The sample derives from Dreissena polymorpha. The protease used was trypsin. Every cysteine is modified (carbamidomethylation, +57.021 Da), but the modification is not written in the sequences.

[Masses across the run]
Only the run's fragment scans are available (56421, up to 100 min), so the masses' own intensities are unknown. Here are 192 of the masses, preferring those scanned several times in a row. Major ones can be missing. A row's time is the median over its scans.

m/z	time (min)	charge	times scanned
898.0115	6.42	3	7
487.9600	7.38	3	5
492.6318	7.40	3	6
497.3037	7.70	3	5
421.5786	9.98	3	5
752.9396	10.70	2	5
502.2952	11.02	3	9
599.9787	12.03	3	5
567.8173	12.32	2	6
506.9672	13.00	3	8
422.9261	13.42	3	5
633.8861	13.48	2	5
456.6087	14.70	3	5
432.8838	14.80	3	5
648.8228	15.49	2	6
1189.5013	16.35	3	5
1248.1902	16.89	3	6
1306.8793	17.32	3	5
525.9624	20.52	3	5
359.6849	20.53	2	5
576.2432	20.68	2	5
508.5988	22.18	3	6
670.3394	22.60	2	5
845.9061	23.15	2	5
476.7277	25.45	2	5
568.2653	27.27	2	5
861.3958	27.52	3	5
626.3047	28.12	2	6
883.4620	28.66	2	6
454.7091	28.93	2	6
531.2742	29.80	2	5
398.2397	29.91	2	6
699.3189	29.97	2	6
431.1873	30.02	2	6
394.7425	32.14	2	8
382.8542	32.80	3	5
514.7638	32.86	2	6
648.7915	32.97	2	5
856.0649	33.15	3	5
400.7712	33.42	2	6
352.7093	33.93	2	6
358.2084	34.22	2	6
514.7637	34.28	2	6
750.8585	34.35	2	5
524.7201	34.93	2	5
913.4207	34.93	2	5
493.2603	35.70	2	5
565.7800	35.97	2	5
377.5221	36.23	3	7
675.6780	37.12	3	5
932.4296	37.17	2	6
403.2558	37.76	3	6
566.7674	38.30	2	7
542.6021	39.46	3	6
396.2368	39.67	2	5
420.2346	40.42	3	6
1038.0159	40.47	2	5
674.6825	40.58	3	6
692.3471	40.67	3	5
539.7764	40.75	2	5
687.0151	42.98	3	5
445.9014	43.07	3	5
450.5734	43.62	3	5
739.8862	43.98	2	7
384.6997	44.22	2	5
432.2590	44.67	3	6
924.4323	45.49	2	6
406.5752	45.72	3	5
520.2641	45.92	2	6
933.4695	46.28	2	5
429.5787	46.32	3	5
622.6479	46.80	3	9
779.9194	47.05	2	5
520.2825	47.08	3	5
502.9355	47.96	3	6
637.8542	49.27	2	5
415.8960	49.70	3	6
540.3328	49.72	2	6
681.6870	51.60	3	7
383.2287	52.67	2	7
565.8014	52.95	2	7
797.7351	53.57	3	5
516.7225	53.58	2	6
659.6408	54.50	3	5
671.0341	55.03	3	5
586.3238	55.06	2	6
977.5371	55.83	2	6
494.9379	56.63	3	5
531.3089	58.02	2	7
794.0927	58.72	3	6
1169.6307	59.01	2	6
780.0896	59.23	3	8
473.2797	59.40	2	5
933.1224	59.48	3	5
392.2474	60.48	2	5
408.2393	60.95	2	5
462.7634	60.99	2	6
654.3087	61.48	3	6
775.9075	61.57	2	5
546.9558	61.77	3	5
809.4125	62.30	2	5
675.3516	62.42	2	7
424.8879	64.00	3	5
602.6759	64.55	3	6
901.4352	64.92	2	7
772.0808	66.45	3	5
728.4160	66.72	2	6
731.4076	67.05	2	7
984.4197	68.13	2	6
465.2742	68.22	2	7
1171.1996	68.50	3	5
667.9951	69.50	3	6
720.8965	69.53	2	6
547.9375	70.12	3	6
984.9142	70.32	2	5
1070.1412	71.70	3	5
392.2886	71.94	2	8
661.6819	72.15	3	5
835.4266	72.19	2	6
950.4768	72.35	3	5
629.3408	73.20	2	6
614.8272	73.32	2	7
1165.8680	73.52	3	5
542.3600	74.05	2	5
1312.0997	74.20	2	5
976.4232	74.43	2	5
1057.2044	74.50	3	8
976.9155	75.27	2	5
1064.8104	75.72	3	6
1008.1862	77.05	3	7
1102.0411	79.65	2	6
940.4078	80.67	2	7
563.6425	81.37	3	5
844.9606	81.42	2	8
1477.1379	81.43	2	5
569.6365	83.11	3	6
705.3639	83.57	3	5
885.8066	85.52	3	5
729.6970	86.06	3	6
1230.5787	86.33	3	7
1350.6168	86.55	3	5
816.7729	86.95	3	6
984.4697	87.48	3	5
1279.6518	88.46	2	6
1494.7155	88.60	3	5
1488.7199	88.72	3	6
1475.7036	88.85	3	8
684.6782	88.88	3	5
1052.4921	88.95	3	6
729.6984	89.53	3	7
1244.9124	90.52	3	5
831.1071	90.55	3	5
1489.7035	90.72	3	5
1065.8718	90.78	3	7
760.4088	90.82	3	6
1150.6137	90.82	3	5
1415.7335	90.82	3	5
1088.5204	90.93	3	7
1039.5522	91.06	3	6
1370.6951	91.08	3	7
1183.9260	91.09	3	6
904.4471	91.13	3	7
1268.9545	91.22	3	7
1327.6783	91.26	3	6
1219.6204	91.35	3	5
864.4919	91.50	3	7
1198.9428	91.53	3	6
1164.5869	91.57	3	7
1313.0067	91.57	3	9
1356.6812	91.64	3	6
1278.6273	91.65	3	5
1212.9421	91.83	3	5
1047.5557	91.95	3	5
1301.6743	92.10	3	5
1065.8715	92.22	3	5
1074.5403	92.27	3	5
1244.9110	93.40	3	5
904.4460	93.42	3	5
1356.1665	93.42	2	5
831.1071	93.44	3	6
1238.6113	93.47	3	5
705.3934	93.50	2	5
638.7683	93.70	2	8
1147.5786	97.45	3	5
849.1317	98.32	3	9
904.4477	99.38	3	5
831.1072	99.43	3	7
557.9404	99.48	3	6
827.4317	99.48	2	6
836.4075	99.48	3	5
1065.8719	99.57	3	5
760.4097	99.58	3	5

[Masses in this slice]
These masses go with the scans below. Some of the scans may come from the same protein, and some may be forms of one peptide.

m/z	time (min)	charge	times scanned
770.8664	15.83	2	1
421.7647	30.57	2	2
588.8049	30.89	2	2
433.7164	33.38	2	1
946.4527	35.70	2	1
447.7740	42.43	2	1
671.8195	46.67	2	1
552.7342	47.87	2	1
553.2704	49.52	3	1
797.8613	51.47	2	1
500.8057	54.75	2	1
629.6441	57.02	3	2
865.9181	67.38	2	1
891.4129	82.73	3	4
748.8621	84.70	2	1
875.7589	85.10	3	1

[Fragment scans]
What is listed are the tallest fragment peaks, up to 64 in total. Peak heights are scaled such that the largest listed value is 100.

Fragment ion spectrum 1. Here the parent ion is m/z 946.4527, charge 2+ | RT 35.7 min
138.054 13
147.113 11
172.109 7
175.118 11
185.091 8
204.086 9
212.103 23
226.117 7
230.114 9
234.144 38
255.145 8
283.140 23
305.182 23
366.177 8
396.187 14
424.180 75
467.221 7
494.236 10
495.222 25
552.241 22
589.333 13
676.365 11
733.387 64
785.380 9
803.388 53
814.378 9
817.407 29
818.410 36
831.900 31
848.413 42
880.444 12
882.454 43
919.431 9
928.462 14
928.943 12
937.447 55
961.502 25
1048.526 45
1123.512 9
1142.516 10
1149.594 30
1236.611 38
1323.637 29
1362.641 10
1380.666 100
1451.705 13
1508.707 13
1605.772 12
Candidates:
#1 QTGPGAGSSTSLDGSGGGLASK (confident)
Protein: Uncharacterized protein (DPMN_003926, A0A9D4MQM3)
Assignments: 147.113 is y_1; 212.103 is b_2-H2O; 226.117 is PGA internal; 230.114 is b_2; 234.144 is y_2; 283.140 is GPGA internal; 305.182 is y_3; 366.177 is b_4-H2O; 424.180 is b_5-NH3; 494.236 is b_6-H2O; 495.222 is b_6-NH3; 552.241 is b_7-NH3; 589.333 is y_7; 676.365 is y_8; 733.387 is y_9; 803.388 is y_19^2; 831.900 is y_20^2; 848.413 is y_10; 937.447 is prec-H2O^2; 961.502 is y_11; 1048.526 is y_12; 1142.516 is b_13-NH3; 1149.594 is y_13; 1236.611 is y_14; 1323.637 is y_15; 1362.641 is y_16-H2O; 1380.666 is y_16; 1451.705 is y_17; 1508.707 is y_18; 1605.772 is y_19

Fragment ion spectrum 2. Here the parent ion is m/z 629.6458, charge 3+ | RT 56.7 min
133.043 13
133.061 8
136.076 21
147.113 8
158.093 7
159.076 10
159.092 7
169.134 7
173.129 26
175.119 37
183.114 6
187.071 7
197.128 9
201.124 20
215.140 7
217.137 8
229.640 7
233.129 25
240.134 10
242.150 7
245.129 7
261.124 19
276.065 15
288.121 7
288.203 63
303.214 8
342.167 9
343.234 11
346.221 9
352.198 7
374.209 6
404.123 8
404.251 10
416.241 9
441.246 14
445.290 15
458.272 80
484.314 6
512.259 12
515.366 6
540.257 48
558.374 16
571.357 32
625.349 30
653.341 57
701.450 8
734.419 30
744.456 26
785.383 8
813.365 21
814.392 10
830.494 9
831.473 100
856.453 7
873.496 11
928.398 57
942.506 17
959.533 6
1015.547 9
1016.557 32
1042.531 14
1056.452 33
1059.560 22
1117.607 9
Candidates:
#1 RGYYICDQPYLPVSR (confident)
Protein: glutamate--tRNA ligase (DPMN_099583, A0A9D4LF73)
Assignments: 133.043 is imm(C(cam)); 136.076 is imm(Y); 158.093 is y_1-NH3; 169.134 is PV-CO internal; 175.119 is y_1; 197.128 is PV internal; 229.640 is y_4^2; 233.129 is PY-CO internal; 261.124 is PY internal; 276.065 is CD internal; 374.209 is PYL internal; 404.123 is CDQ internal; 416.241 is y_7^2; 441.246 is y_4-NH3; 458.272 is y_4; 512.259 is a_4; 540.257 is b_4; 571.357 is y_5; 625.349 is a_5; 653.341 is b_5; 734.419 is y_6; 813.365 is b_6; 831.473 is y_7; 928.398 is b_7; 942.506 is y_8-NH3; 959.533 is y_8; 1056.452 is b_8

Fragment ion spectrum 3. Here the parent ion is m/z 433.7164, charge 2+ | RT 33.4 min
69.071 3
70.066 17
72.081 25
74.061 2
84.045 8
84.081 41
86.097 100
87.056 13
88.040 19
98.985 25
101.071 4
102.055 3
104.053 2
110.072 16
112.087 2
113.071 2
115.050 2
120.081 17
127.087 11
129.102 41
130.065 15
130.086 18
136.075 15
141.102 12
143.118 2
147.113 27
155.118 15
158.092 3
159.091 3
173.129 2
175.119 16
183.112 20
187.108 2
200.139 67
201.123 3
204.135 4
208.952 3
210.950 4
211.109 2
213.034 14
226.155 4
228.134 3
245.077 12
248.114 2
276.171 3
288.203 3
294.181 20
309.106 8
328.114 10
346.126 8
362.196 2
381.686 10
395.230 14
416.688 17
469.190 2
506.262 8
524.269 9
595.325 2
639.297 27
Candidates:
#1 NIDETFK (confident)
Protein: Phosphoinositide phospholipase C (DPMN_018339, A0A9D4S916)
Assignments: 74.061 is imm(T); 84.045 is imm(E-H2O); 84.081 is imm(K-NH3); 86.097 is imm(L/I); 87.056 is a_1; 88.040 is imm(D); 102.055 is imm(E); 120.081 is imm(F); 129.102 is y_1-H2O; 130.086 is y_1-NH3; 147.113 is y_1; 200.139 is a_2; 211.109 is b_2-NH3; 228.134 is b_2; 245.077 is DE internal; 276.171 is y_2-H2O; 294.181 is y_2; 328.114 is DET-H2O internal; 346.126 is DET internal; 395.230 is y_3; 506.262 is y_4-H2O; 524.269 is y_4; 639.297 is y_5

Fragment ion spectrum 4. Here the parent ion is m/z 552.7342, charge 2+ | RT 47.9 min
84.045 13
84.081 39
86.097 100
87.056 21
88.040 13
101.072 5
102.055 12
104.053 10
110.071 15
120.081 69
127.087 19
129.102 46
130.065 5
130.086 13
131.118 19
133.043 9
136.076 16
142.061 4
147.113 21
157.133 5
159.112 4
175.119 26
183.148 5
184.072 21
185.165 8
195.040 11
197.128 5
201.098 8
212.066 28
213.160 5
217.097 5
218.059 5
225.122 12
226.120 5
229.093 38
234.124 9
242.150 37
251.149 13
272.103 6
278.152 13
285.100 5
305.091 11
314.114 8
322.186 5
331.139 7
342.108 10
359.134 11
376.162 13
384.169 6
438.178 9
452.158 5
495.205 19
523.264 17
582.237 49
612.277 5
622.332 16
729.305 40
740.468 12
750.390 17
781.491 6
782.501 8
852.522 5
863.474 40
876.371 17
Candidates:
#1 NNFFSGCMK (confident)
Protein: Uncharacterized protein (DPMN_026950, A0A9D4RET4)
Assignments: 84.081 is imm(K-NH3); 87.056 is a_1; 104.053 is imm(M); 120.081 is imm(F); 129.102 is y_1-H2O; 130.086 is y_1-NH3; 133.043 is imm(C(cam)); 147.113 is y_1; 201.098 is a_2; 212.066 is b_2-NH3; 229.093 is b_2; 278.152 is y_2; 305.091 is SGC internal; 359.134 is b_3-NH3; 376.162 is b_3; 438.178 is y_3; 452.158 is FSGC internal; 495.205 is y_4; 582.237 is y_5; 729.305 is y_6; 876.371 is y_7
Probable co-eluting peptide: LQLQVGQYR, charge 2, m/z 552.81; its peaks: 175.119 is y_1; 242.150 is b_2; 523.264 is y_4; 622.332 is y_5; 750.390 is y_6; 863.474 is y_7

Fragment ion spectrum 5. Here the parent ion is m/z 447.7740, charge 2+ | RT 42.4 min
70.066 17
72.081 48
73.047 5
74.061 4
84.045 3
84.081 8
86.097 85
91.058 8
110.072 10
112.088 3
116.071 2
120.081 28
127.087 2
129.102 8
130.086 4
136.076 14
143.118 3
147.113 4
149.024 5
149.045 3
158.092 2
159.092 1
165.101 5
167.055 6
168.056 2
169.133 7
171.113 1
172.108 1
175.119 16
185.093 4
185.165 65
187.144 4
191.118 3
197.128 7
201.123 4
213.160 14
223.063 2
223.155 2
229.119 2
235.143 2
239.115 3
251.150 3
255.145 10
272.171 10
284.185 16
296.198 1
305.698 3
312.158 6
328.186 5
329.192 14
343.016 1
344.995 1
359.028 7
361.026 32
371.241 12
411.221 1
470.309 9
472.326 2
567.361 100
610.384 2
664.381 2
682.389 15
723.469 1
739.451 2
Candidates:
#1 VIDPVVPR (confident)
Protein: glutamate--tRNA ligase (DPMN_099583, A0A9D4LF73)
Assignments: 70.066 is imm(P); 72.081 is imm(V); 86.097 is imm(L/I); 112.088 is imm(R-NH3); 158.092 is y_1-NH3; 169.133 is PV-CO internal; 175.119 is y_1; 185.165 is a_2; 197.128 is PV internal; 201.123 is ID-CO internal; 213.160 is b_2; 229.119 is ID internal; 255.145 is y_2-NH3; 272.171 is y_2; 284.185 is y_5^2; 296.198 is PVV internal; 312.158 is DPV internal; 328.186 is b_3; 371.241 is y_3; 411.221 is DPVV internal; 470.309 is y_4; 567.361 is y_5; 664.381 is y_6-H2O; 682.389 is y_6

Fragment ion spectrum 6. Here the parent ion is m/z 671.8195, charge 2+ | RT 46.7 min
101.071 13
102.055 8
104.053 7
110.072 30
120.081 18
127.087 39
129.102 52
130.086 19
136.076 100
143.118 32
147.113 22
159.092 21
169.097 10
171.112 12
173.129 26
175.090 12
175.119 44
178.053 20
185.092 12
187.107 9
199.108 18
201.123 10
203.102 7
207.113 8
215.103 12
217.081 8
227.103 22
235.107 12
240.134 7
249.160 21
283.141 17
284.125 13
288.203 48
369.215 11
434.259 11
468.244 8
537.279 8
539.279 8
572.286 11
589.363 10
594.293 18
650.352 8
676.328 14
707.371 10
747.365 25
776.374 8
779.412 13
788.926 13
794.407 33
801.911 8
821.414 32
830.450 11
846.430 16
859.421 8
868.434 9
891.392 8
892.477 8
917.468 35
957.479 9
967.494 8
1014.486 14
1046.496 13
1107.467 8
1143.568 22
Candidates:
#1 VDNGYSLCSSLK (confident)
Protein: Protein kinase C and casein kinase substrate in neurons protein 1 (DPMN_000931, A0A9D4MJ40)
Assignments: 129.102 is y_1-H2O; 130.086 is y_1-NH3; 136.076 is imm(Y); 147.113 is y_1; 187.107 is a_2; 215.103 is b_2; 434.259 is y_4; 594.293 is y_5; 707.371 is y_6; 794.407 is y_7; 957.479 is y_8; 1014.486 is y_9

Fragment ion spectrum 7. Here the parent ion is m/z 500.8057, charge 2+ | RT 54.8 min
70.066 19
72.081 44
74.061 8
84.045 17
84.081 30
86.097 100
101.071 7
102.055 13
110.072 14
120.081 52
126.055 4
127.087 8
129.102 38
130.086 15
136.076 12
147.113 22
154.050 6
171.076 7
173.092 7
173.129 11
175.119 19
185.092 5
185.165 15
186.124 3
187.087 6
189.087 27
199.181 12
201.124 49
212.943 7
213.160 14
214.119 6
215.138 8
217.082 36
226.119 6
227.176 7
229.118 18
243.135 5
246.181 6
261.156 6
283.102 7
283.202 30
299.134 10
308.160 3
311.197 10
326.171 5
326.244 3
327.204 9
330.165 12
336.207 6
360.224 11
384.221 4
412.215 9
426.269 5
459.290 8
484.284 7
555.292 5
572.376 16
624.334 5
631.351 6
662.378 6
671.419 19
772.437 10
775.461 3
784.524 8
Candidates:
#1 SELVLVNVK (confident)
Protein: glutamate--tRNA ligase (DPMN_099583, A0A9D4LF73)
Assignments: 72.081 is imm(V); 84.045 is imm(E-H2O); 84.081 is imm(K-NH3); 86.097 is imm(L/I); 102.055 is imm(E); 129.102 is y_1-H2O; 130.086 is y_1-NH3; 147.113 is y_1; 189.087 is a_2; 217.082 is b_2; 246.181 is y_2; 326.244 is LVL internal; 327.204 is LVN internal; 330.165 is b_3; 360.224 is y_3; 426.269 is VLVN internal; 459.290 is y_4; 572.376 is y_5; 784.524 is y_7

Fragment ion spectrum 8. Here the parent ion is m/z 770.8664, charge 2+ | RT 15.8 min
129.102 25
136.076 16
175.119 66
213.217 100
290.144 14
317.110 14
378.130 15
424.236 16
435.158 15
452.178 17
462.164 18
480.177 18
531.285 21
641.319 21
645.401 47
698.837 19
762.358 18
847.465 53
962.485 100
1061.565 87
Candidates:
#1 GSDGYVDSDKKVDR (confident)
Protein: Selenoprotein W (DPMN_071657, A0A9D4BVY1)
Assignments: 136.076 is imm(Y); 175.119 is y_1; 290.144 is y_2; 317.110 is b_4; 424.236 is y_7^2; 452.178 is a_5; 462.164 is b_5-H2O; 480.177 is b_5; 531.285 is y_9^2; 641.319 is y_11^2; 645.401 is y_5; 698.837 is y_12^2; 762.358 is prec-NH3^2; 847.465 is y_7; 962.485 is y_8; 1061.565 is y_9

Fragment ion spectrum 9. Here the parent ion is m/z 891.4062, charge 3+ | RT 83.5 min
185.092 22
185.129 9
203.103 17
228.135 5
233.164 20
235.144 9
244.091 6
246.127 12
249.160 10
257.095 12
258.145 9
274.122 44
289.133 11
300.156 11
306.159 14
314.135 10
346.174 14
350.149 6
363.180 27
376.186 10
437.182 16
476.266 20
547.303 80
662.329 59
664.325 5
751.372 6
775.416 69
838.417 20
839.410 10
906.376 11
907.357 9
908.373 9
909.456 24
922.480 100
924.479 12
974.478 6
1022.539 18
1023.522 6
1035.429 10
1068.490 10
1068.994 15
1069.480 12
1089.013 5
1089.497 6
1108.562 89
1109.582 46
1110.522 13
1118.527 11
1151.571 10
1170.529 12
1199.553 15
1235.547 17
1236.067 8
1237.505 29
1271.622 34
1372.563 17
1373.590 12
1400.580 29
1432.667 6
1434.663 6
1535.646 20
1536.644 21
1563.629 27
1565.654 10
Candidates:
#1 TTEYNDRNDQYYWFLDALGMR selected as M+1 (confident)
Protein: glutamate--tRNA ligase (DPMN_099583, A0A9D4LF73)
Assignments: 185.092 is b_2-H2O; 185.129 is AL internal; 203.103 is b_2; 244.091 is DQ internal; 289.133 is y_2-NH3; 300.156 is LDA internal; 306.159 is y_2; 314.135 is b_3-H2O; 350.149 is YW internal; 363.180 is y_3; 376.186 is FLD internal; 476.266 is y_4; 547.303 is y_5; 662.329 is y_6; 775.416 is y_7; 922.480 is y_8; 1108.562 is y_9; 1170.529 is y_18^2; 1237.505 is b_10; 1271.622 is y_10; 1400.580 is b_11; 1535.646 is a_12; 1536.644 is a_12 iso1; 1563.629 is b_12

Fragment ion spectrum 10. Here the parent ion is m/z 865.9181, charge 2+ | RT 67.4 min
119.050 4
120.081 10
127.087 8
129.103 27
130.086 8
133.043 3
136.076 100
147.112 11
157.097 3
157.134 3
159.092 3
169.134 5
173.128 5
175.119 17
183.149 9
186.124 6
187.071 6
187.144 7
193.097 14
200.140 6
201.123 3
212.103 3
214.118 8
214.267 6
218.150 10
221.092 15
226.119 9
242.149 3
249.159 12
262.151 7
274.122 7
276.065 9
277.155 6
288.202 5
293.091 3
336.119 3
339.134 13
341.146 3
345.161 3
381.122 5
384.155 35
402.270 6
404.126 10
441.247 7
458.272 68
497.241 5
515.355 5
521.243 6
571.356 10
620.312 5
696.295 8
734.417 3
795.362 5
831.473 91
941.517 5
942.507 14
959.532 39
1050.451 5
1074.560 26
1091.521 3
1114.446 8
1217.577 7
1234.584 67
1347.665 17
Compared with scan 2, this peptide measures about 156.09 Da lighter. The peaks in common include that scan's y_1, y_4, y_5, y_6, y_7 and y_8. Moved by the same mass: that scan's b_4 to 384.155 (b_3 here), b_5 to 497.241 (b_4 here).
Candidates:
#1 GYYICDQPYLPVSR (confident)
Protein: glutamate--tRNA ligase (DPMN_099583, A0A9D4LF73)
Assignments: 133.043 is imm(C(cam)); 136.076 is imm(Y); 175.119 is y_1; 193.097 is a_2; 221.092 is b_2; 226.119 is QP internal; 249.159 is YI-CO internal; 262.151 is y_2; 274.122 is IC internal; 276.065 is CD internal; 277.155 is YI internal; 341.146 is DQP internal; 384.155 is b_3; 404.126 is CDQ internal; 441.247 is y_4-NH3; 458.272 is y_4; 497.241 is b_4; 571.356 is y_5; 734.417 is y_6; 831.473 is y_7; 941.517 is y_8-H2O; 942.507 is y_8-NH3; 959.532 is y_8; 1074.560 is y_9; 1234.584 is y_10; 1347.665 is y_11

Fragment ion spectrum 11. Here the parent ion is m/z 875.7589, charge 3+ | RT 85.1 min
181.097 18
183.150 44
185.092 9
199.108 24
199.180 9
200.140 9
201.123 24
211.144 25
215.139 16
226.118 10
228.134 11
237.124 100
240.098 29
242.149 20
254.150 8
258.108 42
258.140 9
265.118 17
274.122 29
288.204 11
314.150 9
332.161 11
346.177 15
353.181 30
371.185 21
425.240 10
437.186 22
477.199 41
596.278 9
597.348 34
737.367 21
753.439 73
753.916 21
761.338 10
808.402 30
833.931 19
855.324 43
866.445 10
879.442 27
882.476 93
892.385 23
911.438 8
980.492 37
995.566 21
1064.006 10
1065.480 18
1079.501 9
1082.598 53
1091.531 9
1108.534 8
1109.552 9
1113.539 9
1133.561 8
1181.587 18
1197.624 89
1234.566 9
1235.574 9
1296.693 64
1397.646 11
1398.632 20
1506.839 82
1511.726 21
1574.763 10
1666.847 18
Candidates:
#1 TYPTYDFACPIVDSIEGVTHALR (confident)
Protein: glutamate--tRNA ligase (DPMN_099583, A0A9D4LF73)
Assignments: 181.097 is PT-H2O internal; 183.150 is PI-CO internal; 199.108 is PT internal; 201.123 is SI internal; 211.144 is PI internal; 237.124 is a_2; 265.118 is b_2; 288.204 is y_2; 425.240 is PIVD internal; 477.199 is PTYD internal; 597.348 is y_5; 753.439 is y_7; 753.916 is y_14^2; 833.931 is y_15^2; 882.476 is y_8; 995.566 is y_9; 1082.598 is y_10; 1197.624 is y_11; 1296.693 is y_12; 1506.839 is y_14; 1666.847 is y_15

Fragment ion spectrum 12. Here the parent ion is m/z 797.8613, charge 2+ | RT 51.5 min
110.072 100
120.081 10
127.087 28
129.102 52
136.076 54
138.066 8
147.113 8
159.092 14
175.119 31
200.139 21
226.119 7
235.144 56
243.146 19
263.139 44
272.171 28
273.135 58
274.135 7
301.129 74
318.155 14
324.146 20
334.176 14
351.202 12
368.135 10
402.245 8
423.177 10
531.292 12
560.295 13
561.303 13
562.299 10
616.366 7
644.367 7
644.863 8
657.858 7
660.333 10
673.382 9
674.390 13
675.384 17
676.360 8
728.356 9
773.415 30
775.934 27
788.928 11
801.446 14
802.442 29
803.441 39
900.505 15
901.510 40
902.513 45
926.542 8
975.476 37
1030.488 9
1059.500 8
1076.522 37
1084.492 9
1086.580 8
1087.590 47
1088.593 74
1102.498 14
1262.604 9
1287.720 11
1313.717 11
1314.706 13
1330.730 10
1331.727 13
Candidates: no confident match

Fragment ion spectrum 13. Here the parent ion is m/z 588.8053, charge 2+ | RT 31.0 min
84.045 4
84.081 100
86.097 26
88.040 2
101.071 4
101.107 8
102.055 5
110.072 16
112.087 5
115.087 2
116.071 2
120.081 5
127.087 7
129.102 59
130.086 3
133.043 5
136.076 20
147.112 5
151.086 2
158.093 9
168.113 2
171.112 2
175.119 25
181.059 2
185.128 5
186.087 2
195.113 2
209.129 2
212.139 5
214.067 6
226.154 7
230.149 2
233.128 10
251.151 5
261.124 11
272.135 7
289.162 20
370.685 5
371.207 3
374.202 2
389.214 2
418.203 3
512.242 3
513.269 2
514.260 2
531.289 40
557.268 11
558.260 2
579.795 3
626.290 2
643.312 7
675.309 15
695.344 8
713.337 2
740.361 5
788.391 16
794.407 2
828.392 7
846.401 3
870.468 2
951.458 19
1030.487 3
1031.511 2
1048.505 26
Candidates:
#1 KPYIYSYSR (confident)
Protein: glutamate--tRNA ligase (DPMN_099583, A0A9D4LF73)
Assignments: 84.081 is imm(K-NH3); 86.097 is imm(L/I); 101.107 is a_1; 112.087 is imm(R-NH3); 136.076 is imm(Y); 158.093 is y_1-NH3; 175.119 is y_1; 209.129 is b_2-NH3; 226.154 is b_2; 371.207 is b_3-H2O; 389.214 is b_3; 512.242 is y_4; 579.795 is prec-H2O^2; 675.309 is y_5; 788.391 is y_6; 951.458 is y_7; 1030.487 is y_8-H2O; 1048.505 is y_8

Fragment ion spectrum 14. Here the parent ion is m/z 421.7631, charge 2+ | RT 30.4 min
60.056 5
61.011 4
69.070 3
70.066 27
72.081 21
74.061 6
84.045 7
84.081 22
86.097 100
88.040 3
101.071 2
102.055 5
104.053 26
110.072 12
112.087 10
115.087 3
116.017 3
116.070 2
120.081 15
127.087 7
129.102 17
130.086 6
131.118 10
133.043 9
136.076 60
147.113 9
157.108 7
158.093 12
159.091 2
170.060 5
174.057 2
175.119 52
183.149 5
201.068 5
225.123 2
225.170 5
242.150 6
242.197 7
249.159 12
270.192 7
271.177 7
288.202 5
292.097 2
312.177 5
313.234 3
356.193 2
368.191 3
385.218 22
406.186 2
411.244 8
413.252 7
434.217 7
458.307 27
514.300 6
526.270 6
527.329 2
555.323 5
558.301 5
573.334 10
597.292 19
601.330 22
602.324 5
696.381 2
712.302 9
Candidates:
#1 IRDGILR (tentative)
Protein: Mediator of RNA polymerase II transcription subunit 13 (DPMN_012599, A0A9D4N5U2), if the peptide is right
Assignments: 86.097 is imm(L/I); 88.040 is imm(D); 112.087 is imm(R-NH3); 157.108 is y_1-H2O; 158.093 is y_1-NH3; 175.119 is y_1; 242.197 is a_2; 270.192 is b_2; 271.177 is y_2-NH3; 288.202 is y_2; 368.191 is b_3-NH3; 385.218 is b_3; 413.252 is prec-NH3^2; 458.307 is y_4; 527.329 is a_5; 555.323 is b_5; 573.334 is y_5

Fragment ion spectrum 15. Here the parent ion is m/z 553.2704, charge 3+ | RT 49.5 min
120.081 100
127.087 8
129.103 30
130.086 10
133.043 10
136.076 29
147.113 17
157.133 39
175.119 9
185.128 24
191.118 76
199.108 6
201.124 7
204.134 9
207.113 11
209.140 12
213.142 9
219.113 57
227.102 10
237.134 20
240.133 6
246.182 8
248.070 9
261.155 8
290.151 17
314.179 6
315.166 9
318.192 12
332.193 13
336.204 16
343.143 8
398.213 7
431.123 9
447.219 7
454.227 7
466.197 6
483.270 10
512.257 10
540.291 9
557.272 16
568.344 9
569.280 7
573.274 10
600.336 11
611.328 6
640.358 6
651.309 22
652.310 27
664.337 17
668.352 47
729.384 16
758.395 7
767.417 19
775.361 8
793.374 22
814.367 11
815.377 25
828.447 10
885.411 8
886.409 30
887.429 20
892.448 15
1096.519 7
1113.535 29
Candidates:
#1 LAISCPEEFVNHNK (confident)
Protein: Phosphoinositide phospholipase C (DPMN_018339, A0A9D4S916)
Assignments: 120.081 is imm(F); 129.103 is y_1-H2O; 130.086 is y_1-NH3; 133.043 is imm(C(cam)); 147.113 is y_1; 157.133 is a_2; 185.128 is b_2; 261.155 is y_2; 398.213 is y_3; 512.257 is y_4; 557.272 is y_9^2; 611.328 is y_5; 758.395 is y_6; 887.429 is y_7; 1113.535 is y_9
Probable co-eluting peptide: HVVFGQVVEGM[+15.9949]DVVK, charge 3, m/z 553.62; its peaks: 237.134 is b_2; 246.182 is y_2; 336.204 is b_3; 483.270 is b_4; 540.291 is b_5; 664.337 is y_6; 668.352 is b_6; 767.417 is b_7; 793.374 is y_7; 892.448 is y_8

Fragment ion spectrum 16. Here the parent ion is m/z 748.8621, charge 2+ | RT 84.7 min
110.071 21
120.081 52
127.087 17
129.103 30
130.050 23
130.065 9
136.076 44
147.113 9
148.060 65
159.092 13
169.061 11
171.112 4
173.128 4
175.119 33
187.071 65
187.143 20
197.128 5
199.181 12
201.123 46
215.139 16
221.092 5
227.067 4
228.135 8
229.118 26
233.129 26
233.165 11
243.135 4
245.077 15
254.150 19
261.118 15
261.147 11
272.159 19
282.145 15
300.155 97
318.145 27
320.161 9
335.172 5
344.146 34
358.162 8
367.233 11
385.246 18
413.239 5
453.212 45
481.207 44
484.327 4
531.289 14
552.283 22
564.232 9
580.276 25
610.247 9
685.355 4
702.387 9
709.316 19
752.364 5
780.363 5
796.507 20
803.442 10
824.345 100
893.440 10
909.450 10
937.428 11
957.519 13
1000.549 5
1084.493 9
Candidates:
#1 EGLIPYGYVEDIE (confident)
Protein: Protein kinase C and casein kinase substrate in neurons protein 1 (DPMN_000931, A0A9D4MJ40)
Assignments: 130.050 is y_1-H2O; 136.076 is imm(Y); 148.060 is y_1; 169.061 is b_2-H2O; 187.071 is b_2; 243.135 is y_2-H2O; 261.147 is y_2; 272.159 is a_3; 282.145 is b_3-H2O; 300.155 is b_3; 318.145 is PYG internal; 320.161 is GYV internal; 344.146 is VED internal; 358.162 is y_3-H2O; 385.246 is a_4; 413.239 is b_4; 481.207 is PYGY internal; 580.276 is PYGYV internal; 709.316 is PYGYVE internal; 893.440 is b_8; 1084.493 is y_9

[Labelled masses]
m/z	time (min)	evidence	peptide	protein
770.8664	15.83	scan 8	GSDGYVDSDKKVDR	Selenoprotein W (A0A9D4BVY1)
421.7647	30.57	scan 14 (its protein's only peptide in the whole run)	IRDGILR (only a guess)	Mediator of RNA polymerase II transcription subunit 13 (A0A9D4N5U2), if the peptide is right (rests on one peptide)
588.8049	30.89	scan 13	KPYIYSYSR	glutamate--tRNA ligase (A0A9D4LF73)
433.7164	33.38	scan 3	NIDETFK	Phosphoinositide phospholipase C (A0A9D4S916)
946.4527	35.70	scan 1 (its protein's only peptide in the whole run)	QTGPGAGSSTSLDGSGGGLASK	Uncharacterized protein (A0A9D4MQM3) (rests on one peptide)
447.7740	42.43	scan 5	VIDPVVPR	glutamate--tRNA ligase (A0A9D4LF73)
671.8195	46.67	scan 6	VDNGYSLCSSLK	Protein kinase C and casein kinase substrate in neurons protein 1 (A0A9D4MJ40)
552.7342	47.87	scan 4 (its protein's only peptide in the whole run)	NNFFSGCMK	Uncharacterized protein (A0A9D4RET4) (rests on one peptide)
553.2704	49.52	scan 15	LAISCPEEFVNHNK	Phosphoinositide phospholipase C (A0A9D4S916)
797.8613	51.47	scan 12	no label	-
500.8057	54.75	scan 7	SELVLVNVK	glutamate--tRNA ligase (A0A9D4LF73)
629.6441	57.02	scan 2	RGYYICDQPYLPVSR	glutamate--tRNA ligase (A0A9D4LF73)
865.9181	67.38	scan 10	GYYICDQPYLPVSR	glutamate--tRNA ligase (A0A9D4LF73)
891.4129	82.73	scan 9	TTEYNDRNDQYYWFLDALGMR selected as M+1	glutamate--tRNA ligase (A0A9D4LF73)
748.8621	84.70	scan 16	EGLIPYGYVEDIE	Protein kinase C and casein kinase substrate in neurons protein 1 (A0A9D4MJ40)
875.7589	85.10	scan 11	TYPTYDFACPIVDSIEGVTHALR	glutamate--tRNA ligase (A0A9D4LF73)

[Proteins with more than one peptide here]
- Scans 2, 5, 7, 9, 10, 11 and 13: 7 peptides of glutamate--tRNA ligase (DPMN_099583, A0A9D4LF73). These scans cover residues 377-429, 503-510, 517-525 and 678-692 of its 1199 residues.
- Scans 3 and 15: 2 peptides of Phosphoinositide phospholipase C (DPMN_018339, A0A9D4S916). These scans cover residues 563-576 and 822-828 of its 899 residues.
- Scans 6 and 16: 2 peptides of Protein kinase C and casein kinase substrate in neurons protein 1 (DPMN_000931, A0A9D4MJ40). These scans cover residues 55-66 and 493-505 of its 505 residues.